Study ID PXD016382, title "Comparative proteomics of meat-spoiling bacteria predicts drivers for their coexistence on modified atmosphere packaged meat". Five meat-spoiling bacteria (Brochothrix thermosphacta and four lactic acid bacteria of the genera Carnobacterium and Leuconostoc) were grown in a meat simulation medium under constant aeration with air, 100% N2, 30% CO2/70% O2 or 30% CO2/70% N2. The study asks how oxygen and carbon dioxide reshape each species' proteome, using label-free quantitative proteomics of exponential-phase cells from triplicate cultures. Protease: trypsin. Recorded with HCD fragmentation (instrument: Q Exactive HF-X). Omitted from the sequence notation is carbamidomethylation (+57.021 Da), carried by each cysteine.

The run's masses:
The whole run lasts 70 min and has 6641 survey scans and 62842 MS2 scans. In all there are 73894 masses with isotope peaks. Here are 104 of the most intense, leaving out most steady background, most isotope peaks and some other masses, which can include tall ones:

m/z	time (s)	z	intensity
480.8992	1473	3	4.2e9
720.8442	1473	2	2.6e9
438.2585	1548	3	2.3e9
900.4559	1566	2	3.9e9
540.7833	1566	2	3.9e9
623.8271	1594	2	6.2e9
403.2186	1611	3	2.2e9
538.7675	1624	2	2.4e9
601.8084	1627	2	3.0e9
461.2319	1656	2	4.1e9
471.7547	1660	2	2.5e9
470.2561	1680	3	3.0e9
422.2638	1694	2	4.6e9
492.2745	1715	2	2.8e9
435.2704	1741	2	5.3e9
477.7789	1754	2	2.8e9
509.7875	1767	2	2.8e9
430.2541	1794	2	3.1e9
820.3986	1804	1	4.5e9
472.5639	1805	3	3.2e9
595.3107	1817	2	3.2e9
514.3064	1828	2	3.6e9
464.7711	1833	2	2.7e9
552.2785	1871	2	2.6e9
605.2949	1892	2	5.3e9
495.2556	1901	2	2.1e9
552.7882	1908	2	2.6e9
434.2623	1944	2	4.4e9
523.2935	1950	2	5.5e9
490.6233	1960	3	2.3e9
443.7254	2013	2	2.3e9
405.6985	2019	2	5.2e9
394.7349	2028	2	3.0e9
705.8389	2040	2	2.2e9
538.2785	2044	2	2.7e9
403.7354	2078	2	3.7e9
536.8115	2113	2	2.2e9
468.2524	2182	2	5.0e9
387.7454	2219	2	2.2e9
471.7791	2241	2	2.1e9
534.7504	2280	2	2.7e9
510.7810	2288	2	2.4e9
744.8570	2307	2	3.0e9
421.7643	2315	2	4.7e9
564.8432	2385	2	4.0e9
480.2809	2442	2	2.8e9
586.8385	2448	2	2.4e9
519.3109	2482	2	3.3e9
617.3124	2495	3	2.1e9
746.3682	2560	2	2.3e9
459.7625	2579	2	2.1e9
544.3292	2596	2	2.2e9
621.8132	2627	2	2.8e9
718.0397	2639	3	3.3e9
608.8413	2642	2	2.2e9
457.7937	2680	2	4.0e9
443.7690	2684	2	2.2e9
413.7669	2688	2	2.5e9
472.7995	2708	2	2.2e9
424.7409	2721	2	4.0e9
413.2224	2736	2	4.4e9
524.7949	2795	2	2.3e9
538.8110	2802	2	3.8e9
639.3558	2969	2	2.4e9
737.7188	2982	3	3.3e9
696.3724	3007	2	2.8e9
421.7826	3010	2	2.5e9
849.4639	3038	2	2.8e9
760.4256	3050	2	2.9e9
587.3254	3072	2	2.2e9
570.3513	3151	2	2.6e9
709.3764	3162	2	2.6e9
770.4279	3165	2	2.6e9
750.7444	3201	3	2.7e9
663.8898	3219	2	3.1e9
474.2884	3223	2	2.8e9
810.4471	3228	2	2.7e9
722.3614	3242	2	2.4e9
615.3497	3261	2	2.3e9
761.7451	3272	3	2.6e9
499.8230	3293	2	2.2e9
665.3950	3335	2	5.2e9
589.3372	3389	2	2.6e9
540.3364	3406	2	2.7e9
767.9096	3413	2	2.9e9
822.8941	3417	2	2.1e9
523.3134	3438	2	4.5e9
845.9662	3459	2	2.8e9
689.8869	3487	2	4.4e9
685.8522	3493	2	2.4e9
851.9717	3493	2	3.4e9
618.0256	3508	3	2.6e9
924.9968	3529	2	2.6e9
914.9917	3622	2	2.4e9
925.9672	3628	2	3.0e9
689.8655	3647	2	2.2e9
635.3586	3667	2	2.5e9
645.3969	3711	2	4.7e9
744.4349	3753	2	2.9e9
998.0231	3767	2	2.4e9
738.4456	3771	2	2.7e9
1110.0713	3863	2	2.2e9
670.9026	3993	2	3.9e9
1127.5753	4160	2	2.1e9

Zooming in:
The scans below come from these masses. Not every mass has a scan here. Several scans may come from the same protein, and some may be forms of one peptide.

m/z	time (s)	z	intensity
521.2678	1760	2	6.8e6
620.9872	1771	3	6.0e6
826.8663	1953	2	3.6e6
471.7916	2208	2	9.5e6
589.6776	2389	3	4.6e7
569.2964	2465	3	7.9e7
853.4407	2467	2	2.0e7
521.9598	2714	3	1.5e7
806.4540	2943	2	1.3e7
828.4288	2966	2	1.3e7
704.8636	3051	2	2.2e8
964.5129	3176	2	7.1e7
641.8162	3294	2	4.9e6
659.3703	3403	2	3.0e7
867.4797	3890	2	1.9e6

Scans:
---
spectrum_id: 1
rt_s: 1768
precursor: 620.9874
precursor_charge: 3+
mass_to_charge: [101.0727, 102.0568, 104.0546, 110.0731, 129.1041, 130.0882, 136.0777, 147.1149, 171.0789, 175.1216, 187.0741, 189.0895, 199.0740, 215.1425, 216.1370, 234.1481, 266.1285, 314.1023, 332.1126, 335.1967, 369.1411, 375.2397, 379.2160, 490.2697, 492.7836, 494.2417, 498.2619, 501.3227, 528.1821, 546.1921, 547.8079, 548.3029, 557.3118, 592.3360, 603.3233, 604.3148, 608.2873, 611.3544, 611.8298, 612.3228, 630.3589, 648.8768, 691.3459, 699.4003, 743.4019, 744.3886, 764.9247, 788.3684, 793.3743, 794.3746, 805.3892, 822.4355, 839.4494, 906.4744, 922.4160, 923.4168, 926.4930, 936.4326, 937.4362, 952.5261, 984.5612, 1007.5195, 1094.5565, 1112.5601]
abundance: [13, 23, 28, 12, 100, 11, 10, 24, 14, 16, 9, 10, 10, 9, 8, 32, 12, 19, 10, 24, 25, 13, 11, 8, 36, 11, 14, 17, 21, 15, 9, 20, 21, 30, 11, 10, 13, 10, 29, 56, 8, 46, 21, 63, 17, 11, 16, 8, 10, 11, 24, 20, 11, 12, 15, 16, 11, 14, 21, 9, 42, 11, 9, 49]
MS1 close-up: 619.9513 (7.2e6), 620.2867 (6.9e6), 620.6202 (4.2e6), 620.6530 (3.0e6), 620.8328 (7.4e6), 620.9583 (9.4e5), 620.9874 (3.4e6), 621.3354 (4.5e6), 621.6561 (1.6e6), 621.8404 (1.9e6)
First choice: no confident match

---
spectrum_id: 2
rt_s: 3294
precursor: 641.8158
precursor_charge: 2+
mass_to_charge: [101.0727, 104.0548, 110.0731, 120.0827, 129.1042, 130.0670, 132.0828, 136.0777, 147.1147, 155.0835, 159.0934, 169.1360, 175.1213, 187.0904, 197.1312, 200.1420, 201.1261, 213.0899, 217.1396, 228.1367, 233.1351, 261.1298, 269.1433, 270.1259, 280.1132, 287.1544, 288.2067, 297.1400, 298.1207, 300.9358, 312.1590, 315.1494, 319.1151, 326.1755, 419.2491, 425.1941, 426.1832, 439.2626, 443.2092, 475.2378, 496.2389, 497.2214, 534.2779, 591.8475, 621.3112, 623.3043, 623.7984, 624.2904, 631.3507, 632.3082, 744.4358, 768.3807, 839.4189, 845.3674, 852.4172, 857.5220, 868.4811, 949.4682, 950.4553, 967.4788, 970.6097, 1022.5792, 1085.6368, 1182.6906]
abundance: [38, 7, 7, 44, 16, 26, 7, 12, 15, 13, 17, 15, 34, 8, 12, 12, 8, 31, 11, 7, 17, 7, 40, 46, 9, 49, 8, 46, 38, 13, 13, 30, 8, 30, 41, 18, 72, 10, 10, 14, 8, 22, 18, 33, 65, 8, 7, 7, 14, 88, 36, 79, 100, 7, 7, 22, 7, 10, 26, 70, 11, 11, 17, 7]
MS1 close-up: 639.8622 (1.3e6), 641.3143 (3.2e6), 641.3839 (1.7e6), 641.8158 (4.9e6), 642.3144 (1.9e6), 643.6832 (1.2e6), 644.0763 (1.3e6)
First choice: QWQAFSDMLR selected as M+1
Confidence: confident, 99%
Next best: -
From: DUF2207 domain-containing protein (RAK27_04975, A0AAW9JRS7)
Annotated peaks:
101.0727,a1
104.0548,immonium M
120.0827,immonium F
159.0934,immonium W
175.1213,y1
287.1544,a2
288.2067,y2
297.1400,b2-H2O
298.1207,b2-NH3
315.1494,b2
419.2491,y3
425.1941,b3-H2O
426.1832,b3-NH3
443.2092,b3
475.2378,y8-H2O++
496.2389,b4-H2O
497.2214,b4-NH3
534.2779,y4
621.3112,y5
632.3082,precursor-H2O++
768.3807,y6
839.4189,y7
845.3674,b7-H2O
949.4682,y8-H2O
950.4553,y8-NH3
967.4788,y8

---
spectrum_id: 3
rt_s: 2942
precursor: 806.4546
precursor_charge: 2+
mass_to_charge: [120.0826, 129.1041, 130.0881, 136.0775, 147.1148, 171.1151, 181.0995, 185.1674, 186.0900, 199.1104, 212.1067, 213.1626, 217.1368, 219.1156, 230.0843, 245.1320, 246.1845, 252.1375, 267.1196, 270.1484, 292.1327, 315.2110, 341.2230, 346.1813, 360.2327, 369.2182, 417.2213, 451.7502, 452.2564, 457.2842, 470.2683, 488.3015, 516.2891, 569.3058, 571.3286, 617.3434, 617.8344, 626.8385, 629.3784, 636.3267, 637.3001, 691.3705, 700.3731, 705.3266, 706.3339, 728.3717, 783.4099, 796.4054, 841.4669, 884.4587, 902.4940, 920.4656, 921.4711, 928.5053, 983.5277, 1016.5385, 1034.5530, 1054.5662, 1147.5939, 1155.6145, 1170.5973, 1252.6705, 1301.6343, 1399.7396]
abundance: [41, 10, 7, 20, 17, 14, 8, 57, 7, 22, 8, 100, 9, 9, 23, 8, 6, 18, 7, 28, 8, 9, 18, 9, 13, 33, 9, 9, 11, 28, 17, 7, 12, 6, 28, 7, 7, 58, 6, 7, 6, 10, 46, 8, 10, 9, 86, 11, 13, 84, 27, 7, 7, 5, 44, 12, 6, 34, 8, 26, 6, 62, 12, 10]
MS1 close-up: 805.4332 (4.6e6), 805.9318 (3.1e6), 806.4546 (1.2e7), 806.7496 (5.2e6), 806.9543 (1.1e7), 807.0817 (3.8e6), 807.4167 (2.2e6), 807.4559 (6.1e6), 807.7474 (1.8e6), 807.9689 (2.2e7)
First choice: VIFPTAVTPDNPNVK
Confidence: confident, 99%
Next best: -
From: DUF2207 domain-containing protein (RAK27_04975, A0AAW9JRS7)
Annotated peaks:
120.0826,immonium F
129.1041,y1-H2O
130.0881,y1-NH3
147.1148,y1
171.1151,int AV
181.0995,int PT-H2O
185.1674,a2
199.1104,int PT
212.1067,int NP
213.1626,b2
217.1368,int FP-CO
245.1320,int FP
246.1845,y2
252.1375,int PTA-H2O
270.1484,int PTA
346.1813,int FPT
360.2327,b3
369.2182,int PTAV
417.2213,int FPTA
457.2842,b4
470.2683,int PTAVT
569.3058,y11-H2O++
571.3286,y5
617.8344,y12-H2O++
626.8385,y12++
629.3784,b6
637.3001,int PDNPNV
691.3705,y13-H2O++
700.3731,y13++
783.4099,y7
884.4587,y8
983.5277,y9
1054.5662,y10
1155.6145,b11
1252.6705,b12
1399.7396,y13

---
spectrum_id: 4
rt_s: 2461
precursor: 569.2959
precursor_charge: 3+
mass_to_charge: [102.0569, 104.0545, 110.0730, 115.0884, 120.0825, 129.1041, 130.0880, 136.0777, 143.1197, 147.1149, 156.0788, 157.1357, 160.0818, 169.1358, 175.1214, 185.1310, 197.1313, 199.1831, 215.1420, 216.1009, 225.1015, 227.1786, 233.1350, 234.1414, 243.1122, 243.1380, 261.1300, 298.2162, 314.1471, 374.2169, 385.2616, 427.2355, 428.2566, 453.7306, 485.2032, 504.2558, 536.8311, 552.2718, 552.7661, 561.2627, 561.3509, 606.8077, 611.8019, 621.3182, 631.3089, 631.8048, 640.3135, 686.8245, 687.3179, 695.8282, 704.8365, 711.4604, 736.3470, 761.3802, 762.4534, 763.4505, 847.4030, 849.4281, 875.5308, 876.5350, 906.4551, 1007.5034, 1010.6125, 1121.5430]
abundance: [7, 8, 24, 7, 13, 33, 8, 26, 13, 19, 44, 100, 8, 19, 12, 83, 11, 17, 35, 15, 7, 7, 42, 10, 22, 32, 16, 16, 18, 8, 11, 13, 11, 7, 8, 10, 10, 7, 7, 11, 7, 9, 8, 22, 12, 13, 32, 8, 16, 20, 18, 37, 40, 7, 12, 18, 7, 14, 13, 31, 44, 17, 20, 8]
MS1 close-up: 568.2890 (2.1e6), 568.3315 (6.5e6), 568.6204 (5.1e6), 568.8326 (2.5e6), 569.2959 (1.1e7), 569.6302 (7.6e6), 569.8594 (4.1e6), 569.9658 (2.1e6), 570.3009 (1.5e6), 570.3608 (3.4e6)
First choice: ALIEGTNTGIDGHLASH
Confidence: confident, 99%
Next best: -
From: SUF system NifU family Fe-S cluster assembly protein (RAK27_00390, A0AAW9JY24)
Annotated peaks:
102.0569,immonium E
110.0730,immonium H
156.0788,y1
157.1357,a2
185.1310,b2
199.1831,int LI-CO
215.1420,int IE-CO
216.1009,int TN
225.1015,y2-H2O
227.1786,int LI
243.1122,y2
243.1380,int IE
298.2162,b3
314.1471,y3
427.2355,y4
453.7306,y9++
504.2558,y10++
552.2718,y11-H2O++
552.7661,y11-NH3++
611.8019,y12++
621.3182,y6
695.8282,y14-H2O++
704.8365,y14++
736.3470,y7
761.3802,y15++
849.4281,y8
906.4551,y9
1007.5034,y10
1121.5430,y11

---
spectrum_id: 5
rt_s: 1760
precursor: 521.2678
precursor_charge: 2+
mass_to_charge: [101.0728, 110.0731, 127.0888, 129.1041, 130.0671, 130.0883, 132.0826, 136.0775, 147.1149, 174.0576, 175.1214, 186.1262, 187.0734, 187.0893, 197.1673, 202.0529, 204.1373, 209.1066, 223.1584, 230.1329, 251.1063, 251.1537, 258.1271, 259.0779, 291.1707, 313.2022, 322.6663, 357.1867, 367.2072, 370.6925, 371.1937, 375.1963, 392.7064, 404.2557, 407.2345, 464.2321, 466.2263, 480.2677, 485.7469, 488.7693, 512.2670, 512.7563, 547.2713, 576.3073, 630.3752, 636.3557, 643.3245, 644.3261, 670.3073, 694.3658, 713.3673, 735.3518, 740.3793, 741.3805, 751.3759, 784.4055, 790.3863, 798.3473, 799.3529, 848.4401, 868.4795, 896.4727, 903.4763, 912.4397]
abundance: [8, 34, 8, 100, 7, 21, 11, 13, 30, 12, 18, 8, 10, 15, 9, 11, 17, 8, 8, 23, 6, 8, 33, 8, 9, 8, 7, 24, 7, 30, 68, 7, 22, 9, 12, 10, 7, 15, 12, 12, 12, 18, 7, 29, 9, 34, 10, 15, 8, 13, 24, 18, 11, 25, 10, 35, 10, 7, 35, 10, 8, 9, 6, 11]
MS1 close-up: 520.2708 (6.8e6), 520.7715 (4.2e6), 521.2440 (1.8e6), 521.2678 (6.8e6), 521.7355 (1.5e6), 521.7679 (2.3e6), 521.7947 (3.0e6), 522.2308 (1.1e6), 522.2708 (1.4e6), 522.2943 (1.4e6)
First choice: AWAHGDLSGK
Confidence: confident, 99%
Next best: -
From: DUF2207 domain-containing protein (RAK27_04975, A0AAW9JRS7)
Annotated peaks:
110.0731,immonium H
129.1041,y1-H2O
130.0883,y1-NH3
147.1149,y1
186.1262,y2-H2O
204.1373,y2
230.1329,a2
258.1271,b2
291.1707,y3
357.1867,y7++
392.7064,y8++
404.2557,y4
466.2263,b4
485.7469,y9++
512.7563,precursor-NH3++
576.3073,y6
713.3673,y7
784.4055,y8
Likely interfering peptide: GVRPPEPYK (2+, m/z 521.80): b3 313.2022, y3 407.2345, b6 636.3557, b8 896.4727

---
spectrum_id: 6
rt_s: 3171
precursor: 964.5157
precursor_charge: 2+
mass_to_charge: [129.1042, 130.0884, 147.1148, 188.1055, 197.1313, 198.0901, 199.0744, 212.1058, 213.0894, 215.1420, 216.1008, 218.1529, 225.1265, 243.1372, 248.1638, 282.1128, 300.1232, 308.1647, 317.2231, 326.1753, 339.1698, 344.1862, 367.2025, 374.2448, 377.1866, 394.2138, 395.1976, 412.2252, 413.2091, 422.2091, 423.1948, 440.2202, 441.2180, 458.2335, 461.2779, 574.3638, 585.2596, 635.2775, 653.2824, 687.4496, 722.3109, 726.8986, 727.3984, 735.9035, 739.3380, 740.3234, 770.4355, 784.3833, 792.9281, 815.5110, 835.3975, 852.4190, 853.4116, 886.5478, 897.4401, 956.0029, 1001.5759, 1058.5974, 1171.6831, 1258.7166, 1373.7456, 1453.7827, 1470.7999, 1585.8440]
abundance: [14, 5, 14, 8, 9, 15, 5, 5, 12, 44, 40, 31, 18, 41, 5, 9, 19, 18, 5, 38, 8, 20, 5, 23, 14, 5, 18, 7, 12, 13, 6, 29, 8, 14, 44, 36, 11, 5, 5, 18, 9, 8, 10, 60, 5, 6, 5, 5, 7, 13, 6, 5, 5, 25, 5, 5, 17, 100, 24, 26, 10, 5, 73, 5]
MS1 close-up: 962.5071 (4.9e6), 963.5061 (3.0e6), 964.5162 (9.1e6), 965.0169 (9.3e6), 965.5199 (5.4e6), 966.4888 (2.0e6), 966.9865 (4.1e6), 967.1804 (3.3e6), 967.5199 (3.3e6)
First choice: ELTNPDSLGDAQILSGVAK
Confidence: confident, 99%
Next best: -
From: SUF system NifU family Fe-S cluster assembly protein (RAK27_00390, A0AAW9JY24)
Annotated peaks:
129.1042,y1-H2O
130.0884,y1-NH3
147.1148,y1
188.1055,int TN-CO
198.0901,int TN-H2O
212.1058,int NP
213.0894,int PD
215.1420,a2
216.1008,int TN
218.1529,y2
225.1265,b2-H2O
243.1372,b2
282.1128,int PDS-H2O
300.1232,int PDS
317.2231,y3
326.1753,b3-H2O
344.1862,b3
374.2448,y4
413.2091,int PDSL
440.2202,b4-H2O
458.2335,b4
461.2779,y5
574.3638,y6
585.2596,int PDSLGD
653.2824,b6-NH3
687.4496,y7
726.8986,y15-H2O++
727.3984,y15-H2O++ isotope
735.9035,y15++
739.3380,b7-H2O
740.3234,b7-NH3
792.9281,y16++
815.5110,y8
852.4190,b8-H2O
853.4116,b8-NH3
886.5478,y9
956.0029,precursor-NH3++
1001.5759,y10
1058.5974,y11
1171.6831,y12
1258.7166,y13
1373.7456,y14
1453.7827,y15-NH3
1470.7999,y15

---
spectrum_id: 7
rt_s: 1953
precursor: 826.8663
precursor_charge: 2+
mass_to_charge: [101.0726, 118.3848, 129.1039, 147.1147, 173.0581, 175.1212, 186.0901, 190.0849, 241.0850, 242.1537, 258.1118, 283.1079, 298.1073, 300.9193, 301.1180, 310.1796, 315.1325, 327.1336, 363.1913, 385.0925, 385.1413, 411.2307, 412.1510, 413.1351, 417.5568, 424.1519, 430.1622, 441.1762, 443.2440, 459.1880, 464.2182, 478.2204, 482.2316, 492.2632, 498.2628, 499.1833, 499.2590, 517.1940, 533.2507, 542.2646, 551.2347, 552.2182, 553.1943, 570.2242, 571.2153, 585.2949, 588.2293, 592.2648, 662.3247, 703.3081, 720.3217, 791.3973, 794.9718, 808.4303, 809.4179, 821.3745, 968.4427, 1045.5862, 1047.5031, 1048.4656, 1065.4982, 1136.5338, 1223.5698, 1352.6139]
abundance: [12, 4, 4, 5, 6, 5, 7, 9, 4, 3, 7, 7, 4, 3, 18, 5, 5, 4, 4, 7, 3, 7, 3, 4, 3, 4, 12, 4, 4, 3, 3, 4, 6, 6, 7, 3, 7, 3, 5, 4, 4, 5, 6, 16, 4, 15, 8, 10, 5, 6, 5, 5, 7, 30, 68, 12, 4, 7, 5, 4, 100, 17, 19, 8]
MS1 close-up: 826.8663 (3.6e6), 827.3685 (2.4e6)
First choice: DGQESAPFTQNDSEK
Confidence: confident, 99%
Next best: -
From: DUF2207 domain-containing protein (RAK27_04975, A0AAW9JRS7)
Annotated peaks:
101.0726,immonium Q
129.1039,y1-H2O
147.1147,y1
173.0581,b2
186.0901,int GQ
258.1118,int QE
283.1079,b3-H2O
301.1180,b3
315.1325,int GQE
363.1913,y3
412.1510,b4-H2O
413.1351,b4-NH3
430.1622,b4
459.1880,int TQND
478.2204,y4
499.1833,b5-H2O
517.1940,b5
533.2507,y9++
570.2242,b6-H2O
588.2293,b6
592.2648,y5
720.3217,y6
821.3745,y7
968.4427,y8
1048.4656,y9-NH3
1065.4982,y9
1136.5338,y10
1223.5698,y11
1352.6139,y12

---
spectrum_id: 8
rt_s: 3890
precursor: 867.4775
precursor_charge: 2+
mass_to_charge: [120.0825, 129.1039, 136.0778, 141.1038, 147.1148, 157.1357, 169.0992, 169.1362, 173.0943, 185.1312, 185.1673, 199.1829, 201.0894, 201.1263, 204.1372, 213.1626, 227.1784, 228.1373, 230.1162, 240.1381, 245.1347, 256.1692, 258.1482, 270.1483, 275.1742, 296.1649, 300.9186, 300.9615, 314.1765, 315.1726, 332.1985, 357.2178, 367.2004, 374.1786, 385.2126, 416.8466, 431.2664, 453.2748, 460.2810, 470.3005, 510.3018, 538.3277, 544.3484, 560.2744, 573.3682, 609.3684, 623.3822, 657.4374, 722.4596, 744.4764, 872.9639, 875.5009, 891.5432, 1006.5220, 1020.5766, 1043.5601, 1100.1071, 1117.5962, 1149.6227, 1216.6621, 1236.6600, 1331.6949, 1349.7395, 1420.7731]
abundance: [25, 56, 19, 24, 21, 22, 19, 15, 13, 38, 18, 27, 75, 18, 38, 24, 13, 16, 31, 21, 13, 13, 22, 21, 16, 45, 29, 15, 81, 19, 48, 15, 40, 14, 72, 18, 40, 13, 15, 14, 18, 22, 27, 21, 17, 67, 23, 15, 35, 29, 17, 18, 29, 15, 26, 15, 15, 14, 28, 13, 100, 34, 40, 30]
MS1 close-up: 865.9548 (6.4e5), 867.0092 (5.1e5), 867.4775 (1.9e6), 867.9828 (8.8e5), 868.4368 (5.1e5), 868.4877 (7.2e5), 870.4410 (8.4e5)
First choice: EALALSEEFSLLVQGK
Confidence: probable, 90%
Next best: -
From: SUF system NifU family Fe-S cluster assembly protein (RAK27_00390, A0AAW9JY24)
Annotated peaks:
120.0825,immonium F
129.1039,y1-H2O
147.1148,y1
157.1357,int AL-CO
173.0943,a2
185.1312,int AL
185.1673,int LV-CO
199.1829,int LL-CO
201.0894,b2
201.1263,int LS
204.1372,y2
213.1626,int LV
227.1784,int LL
228.1373,int VQ
256.1692,int ALA
296.1649,b3-H2O
314.1765,b3
315.1726,y3-NH3
332.1985,y3
357.2178,a4
367.2004,b4-H2O
385.2126,b4
431.2664,y4
544.3484,y5
657.4374,y6
744.4764,y7
891.5432,y8
1020.5766,y9
1149.6227,y10
1236.6600,y11
1349.7395,y12
1420.7731,y13

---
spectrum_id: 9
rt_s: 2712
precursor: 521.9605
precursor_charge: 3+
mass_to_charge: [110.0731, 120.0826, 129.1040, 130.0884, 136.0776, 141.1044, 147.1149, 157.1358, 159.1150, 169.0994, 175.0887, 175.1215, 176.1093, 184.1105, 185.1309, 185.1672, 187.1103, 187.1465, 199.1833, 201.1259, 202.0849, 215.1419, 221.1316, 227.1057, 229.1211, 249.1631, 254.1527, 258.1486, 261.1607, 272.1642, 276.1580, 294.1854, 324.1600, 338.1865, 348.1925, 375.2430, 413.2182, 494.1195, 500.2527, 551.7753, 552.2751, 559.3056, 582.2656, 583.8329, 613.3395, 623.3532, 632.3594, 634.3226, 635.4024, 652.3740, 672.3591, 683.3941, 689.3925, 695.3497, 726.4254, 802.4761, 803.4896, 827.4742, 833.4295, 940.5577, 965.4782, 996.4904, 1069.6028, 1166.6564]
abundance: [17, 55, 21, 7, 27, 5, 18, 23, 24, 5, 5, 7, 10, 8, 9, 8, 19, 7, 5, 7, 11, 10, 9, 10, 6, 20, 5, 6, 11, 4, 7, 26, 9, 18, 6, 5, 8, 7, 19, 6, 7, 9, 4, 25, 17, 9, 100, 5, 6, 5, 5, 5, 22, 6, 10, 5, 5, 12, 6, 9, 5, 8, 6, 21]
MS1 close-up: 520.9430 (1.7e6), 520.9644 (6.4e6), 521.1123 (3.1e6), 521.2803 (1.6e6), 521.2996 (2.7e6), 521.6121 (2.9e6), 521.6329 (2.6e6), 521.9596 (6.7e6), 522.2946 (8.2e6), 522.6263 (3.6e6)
First choice: VSNPPELTLLSHEK
Confidence: confident, 99%
Next best: -
From: DUF2207 domain-containing protein (RAK27_04975, A0AAW9JRS7)
Annotated peaks:
110.0731,immonium H
129.1040,y1-H2O
130.0884,y1-NH3
147.1149,y1
159.1150,a2
169.0994,b2-H2O
187.1103,b2
187.1465,int LT-CO
201.1259,int LS
202.0849,int SN
215.1419,int LT
227.1057,int PE
258.1486,y2-H2O
276.1580,y2
324.1600,int PPE
338.1865,int LSH
413.2182,y3
500.2527,y4
583.8329,y10++
613.3395,y5
623.3532,y11-H2O++
632.3594,y11++
726.4254,y6
827.4742,y7
940.5577,y8
1069.6028,y9
1166.6564,y10

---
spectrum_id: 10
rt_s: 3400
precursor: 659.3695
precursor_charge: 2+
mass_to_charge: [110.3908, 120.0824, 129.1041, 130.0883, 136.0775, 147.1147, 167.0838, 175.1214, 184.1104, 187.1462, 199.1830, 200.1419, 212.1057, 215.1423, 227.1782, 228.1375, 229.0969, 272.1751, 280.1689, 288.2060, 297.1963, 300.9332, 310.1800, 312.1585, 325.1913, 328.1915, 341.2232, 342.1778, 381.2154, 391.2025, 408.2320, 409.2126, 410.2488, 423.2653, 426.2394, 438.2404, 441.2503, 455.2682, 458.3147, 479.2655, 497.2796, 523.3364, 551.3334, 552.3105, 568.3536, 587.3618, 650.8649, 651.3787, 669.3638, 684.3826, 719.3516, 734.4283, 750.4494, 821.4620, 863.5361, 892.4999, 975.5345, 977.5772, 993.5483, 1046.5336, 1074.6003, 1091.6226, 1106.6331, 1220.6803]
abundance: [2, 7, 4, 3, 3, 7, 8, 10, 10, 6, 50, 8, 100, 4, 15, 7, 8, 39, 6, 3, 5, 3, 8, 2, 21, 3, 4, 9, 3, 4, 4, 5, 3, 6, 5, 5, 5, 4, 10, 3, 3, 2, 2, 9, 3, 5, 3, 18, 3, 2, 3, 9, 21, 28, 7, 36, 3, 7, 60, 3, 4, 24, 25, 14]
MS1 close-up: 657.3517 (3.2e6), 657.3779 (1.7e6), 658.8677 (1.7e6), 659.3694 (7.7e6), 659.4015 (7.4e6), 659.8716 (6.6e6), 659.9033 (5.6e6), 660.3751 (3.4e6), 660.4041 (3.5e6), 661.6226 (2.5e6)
First choice: PNITASFEGILR
Confidence: confident, 99%
Next best: -
From: Uncharacterized protein (RAK27_17335, A0AAW9K3Q7)
Annotated peaks:
120.0824,immonium F
175.1214,y1
184.1104,a2
187.1462,int IT-CO
199.1830,int IL-CO
200.1419,int NI-CO
212.1057,b2
215.1423,int IT
227.1782,int IL
228.1375,int NI
288.2060,y2
297.1963,a3
325.1913,b3
408.2320,b4-H2O
409.2126,b4-NH3
426.2394,b4
438.2404,y8-NH3++
458.3147,y4
479.2655,b5-H2O
497.2796,b5
587.3618,y5
734.4283,y6
821.4620,y7
892.4999,y8
975.5345,y9-H2O
993.5483,y9
1106.6331,y10
1220.6803,y11

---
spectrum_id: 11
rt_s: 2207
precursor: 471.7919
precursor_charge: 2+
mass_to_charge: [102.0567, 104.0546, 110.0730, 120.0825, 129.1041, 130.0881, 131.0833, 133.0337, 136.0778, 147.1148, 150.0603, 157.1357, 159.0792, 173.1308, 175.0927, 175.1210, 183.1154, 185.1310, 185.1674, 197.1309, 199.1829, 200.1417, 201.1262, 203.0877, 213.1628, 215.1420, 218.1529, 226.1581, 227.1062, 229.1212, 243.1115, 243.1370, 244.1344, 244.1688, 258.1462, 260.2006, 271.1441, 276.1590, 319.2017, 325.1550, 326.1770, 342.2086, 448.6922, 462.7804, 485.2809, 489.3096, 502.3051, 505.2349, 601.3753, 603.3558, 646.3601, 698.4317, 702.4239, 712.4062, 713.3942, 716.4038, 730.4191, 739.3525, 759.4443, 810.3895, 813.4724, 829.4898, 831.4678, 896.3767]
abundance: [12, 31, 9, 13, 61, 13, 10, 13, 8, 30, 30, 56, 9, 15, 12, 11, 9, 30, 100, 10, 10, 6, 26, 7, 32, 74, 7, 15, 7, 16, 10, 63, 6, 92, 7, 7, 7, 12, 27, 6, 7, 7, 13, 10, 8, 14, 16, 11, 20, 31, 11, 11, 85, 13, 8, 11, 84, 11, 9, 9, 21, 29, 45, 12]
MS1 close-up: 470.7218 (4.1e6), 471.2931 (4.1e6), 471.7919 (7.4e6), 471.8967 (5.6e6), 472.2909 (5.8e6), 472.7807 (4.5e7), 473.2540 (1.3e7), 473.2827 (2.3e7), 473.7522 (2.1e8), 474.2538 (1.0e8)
First choice: IVEVNQLK
Confidence: confident, 99%
Next best: -
From: ABC transporter ATP-binding protein (RAK27_15775, A0AAW9K2M1)
Annotated peaks:
102.0567,immonium E
129.1041,y1-H2O
130.0881,y1-NH3
147.1148,y1
185.1674,a2
213.1628,b2
260.2006,y2
342.2086,b3
485.2809,y4-NH3
502.3051,y4
601.3753,y5
712.4062,y6-H2O
713.3942,y6-NH3
730.4191,y6
829.4898,y7
Likely interfering peptide: IEVNGITAK (2+, m/z 472.78): y2 218.1529, b2 243.1370, y3 319.2017, y5 489.3096, y6 603.3558, y7 702.4239, y8 831.4678

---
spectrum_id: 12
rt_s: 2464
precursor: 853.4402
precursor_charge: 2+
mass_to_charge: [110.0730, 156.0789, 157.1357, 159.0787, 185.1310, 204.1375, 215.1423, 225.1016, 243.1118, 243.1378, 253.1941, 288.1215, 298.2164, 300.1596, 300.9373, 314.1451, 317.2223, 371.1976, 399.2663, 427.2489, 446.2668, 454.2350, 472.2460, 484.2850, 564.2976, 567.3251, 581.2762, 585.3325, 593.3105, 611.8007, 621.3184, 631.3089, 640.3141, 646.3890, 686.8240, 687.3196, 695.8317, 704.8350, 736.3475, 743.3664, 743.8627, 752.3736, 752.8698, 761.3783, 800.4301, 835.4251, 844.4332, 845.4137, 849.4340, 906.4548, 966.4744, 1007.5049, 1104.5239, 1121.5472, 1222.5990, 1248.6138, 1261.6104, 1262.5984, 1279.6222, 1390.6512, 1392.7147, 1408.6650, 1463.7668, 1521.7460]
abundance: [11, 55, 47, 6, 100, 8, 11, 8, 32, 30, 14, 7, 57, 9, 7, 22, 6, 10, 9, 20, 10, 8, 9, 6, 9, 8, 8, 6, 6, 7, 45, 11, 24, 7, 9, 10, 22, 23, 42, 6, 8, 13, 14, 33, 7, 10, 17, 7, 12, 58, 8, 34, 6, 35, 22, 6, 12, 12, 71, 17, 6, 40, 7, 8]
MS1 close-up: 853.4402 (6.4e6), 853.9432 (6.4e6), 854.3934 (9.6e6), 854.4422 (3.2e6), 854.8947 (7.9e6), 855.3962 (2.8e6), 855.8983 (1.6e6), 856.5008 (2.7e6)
The same neutral mass as scan 4, in a different charge state and at about the same time. The peaks in common include scan 4's y7, y8, y9, y10, y11, y12++, y14++ and y15++.
First choice: ALIEGTNTGIDGHLASH
Confidence: confident, 99%
Next best: -
From: SUF system NifU family Fe-S cluster assembly protein (RAK27_00390, A0AAW9JY24)
Annotated peaks:
110.0730,immonium H
156.0789,y1
157.1357,a2
185.1310,b2
215.1423,int IE-CO
225.1016,y2-H2O
243.1118,y2
243.1378,int IE
298.2164,b3
300.1596,int IEG
484.2850,b5
564.2976,y5
567.3251,b6-H2O
585.3325,b6
611.8007,y12++
621.3184,y6
695.8317,y14-H2O++
704.8350,y14++
736.3475,y7
752.3736,y15-H2O++
752.8698,y15-NH3++
761.3783,y15++
800.4301,b8
844.4332,precursor-H2O++
849.4340,y8
906.4548,y9
1007.5049,y10
1104.5239,y11-NH3
1121.5472,y11
1222.5990,y12
1390.6512,y14-H2O
1408.6650,y14
1463.7668,b15
1521.7460,y15
Likely interfering peptide: TGEGDGDDESVTVELGK (2+, m/z 854.39): b2 159.0787, y2 204.1375, b3 288.1215, y3 317.2223, y4 446.2668, y6 646.3890, y12 1248.6138

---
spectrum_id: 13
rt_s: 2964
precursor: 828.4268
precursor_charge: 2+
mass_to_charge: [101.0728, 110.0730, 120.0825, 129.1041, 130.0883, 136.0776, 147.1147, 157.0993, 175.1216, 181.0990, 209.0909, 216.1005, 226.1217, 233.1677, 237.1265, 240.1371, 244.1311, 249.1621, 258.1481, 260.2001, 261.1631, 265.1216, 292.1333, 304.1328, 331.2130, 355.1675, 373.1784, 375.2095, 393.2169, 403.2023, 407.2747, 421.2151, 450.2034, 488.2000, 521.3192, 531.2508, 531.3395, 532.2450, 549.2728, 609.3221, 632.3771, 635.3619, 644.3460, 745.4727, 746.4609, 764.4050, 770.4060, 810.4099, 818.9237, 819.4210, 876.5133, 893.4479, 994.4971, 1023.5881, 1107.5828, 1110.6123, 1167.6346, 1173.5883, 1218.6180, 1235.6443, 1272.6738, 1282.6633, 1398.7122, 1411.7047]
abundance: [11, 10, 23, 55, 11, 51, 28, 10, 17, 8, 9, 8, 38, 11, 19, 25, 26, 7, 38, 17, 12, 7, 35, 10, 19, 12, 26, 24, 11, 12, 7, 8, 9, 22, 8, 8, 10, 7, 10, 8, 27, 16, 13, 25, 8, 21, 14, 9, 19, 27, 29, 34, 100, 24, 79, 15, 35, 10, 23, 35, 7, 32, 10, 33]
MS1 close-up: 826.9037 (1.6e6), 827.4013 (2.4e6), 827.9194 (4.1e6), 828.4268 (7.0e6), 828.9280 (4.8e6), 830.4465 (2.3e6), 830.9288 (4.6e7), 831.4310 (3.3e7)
First choice: VGTYQLTEENNFLK
Confidence: confident, 99%
Next best: -
From: DUF2207 domain-containing protein (RAK27_04975, A0AAW9JRS7)
Annotated peaks:
101.0728,immonium Q
120.0825,immonium F
129.1041,a2
130.0883,y1-NH3
136.0776,immonium Y
147.1147,y1
157.0993,b2
233.1677,int FL-CO
237.1265,int TY-CO
240.1371,b3-H2O
258.1481,b3
260.2001,y2
261.1631,int FL
265.1216,int TY
292.1333,int YQ
375.2095,int NFL
393.2169,a4
403.2023,b4-H2O
407.2747,y3
421.2151,b4
450.2034,int GTYQ
521.3192,y4
532.2450,b5-NH3
549.2728,b5
609.3221,y10-H2O++
635.3619,y5
644.3460,b6-H2O
764.4050,y6
819.4210,precursor-H2O++
893.4479,y7
994.4971,y8
1107.5828,y9
1218.6180,y10-NH3
1235.6443,y10
1398.7122,y11

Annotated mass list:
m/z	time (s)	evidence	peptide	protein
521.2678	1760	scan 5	AWAHGDLSGK	DUF2207 domain-containing protein (A0AAW9JRS7)
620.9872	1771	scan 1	unknown	-
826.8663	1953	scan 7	DGQESAPFTQNDSEK	DUF2207 domain-containing protein (A0AAW9JRS7)
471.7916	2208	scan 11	IVEVNQLK	ABC transporter ATP-binding protein (A0AAW9K2M1)
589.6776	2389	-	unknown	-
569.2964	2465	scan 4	ALIEGTNTGIDGHLASH	SUF system NifU family Fe-S cluster assembly protein (A0AAW9JY24)
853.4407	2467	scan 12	ALIEGTNTGIDGHLASH	SUF system NifU family Fe-S cluster assembly protein (A0AAW9JY24)
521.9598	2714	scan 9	VSNPPELTLLSHEK	DUF2207 domain-containing protein (A0AAW9JRS7)
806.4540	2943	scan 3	VIFPTAVTPDNPNVK	DUF2207 domain-containing protein (A0AAW9JRS7)
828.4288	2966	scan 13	VGTYQLTEENNFLK	DUF2207 domain-containing protein (A0AAW9JRS7)
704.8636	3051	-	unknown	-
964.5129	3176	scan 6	ELTNPDSLGDAQILSGVAK	SUF system NifU family Fe-S cluster assembly protein (A0AAW9JY24)
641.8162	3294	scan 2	QWQAFSDMLR selected as M+1	DUF2207 domain-containing protein (A0AAW9JRS7)
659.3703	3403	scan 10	PNITASFEGILR	Uncharacterized protein (A0AAW9K3Q7)
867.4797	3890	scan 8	EALALSEEFSLLVQGK	SUF system NifU family Fe-S cluster assembly protein (A0AAW9JY24)

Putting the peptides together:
- Scans 2, 3, 5, 7, 9 and 13: 6 peptides of DUF2207 domain-containing protein (RAK27_04975, A0AAW9JRS7). These scans cover residues 85-113, 179-188, 214-228, 355-368 and 495-504 of its 618 residues.
- Scans 4, 6, 8 and 12: 3 peptides of SUF system NifU family Fe-S cluster assembly protein (RAK27_00390, A0AAW9JY24). These scans cover residues 87-121 and 139-155 of its 155 residues.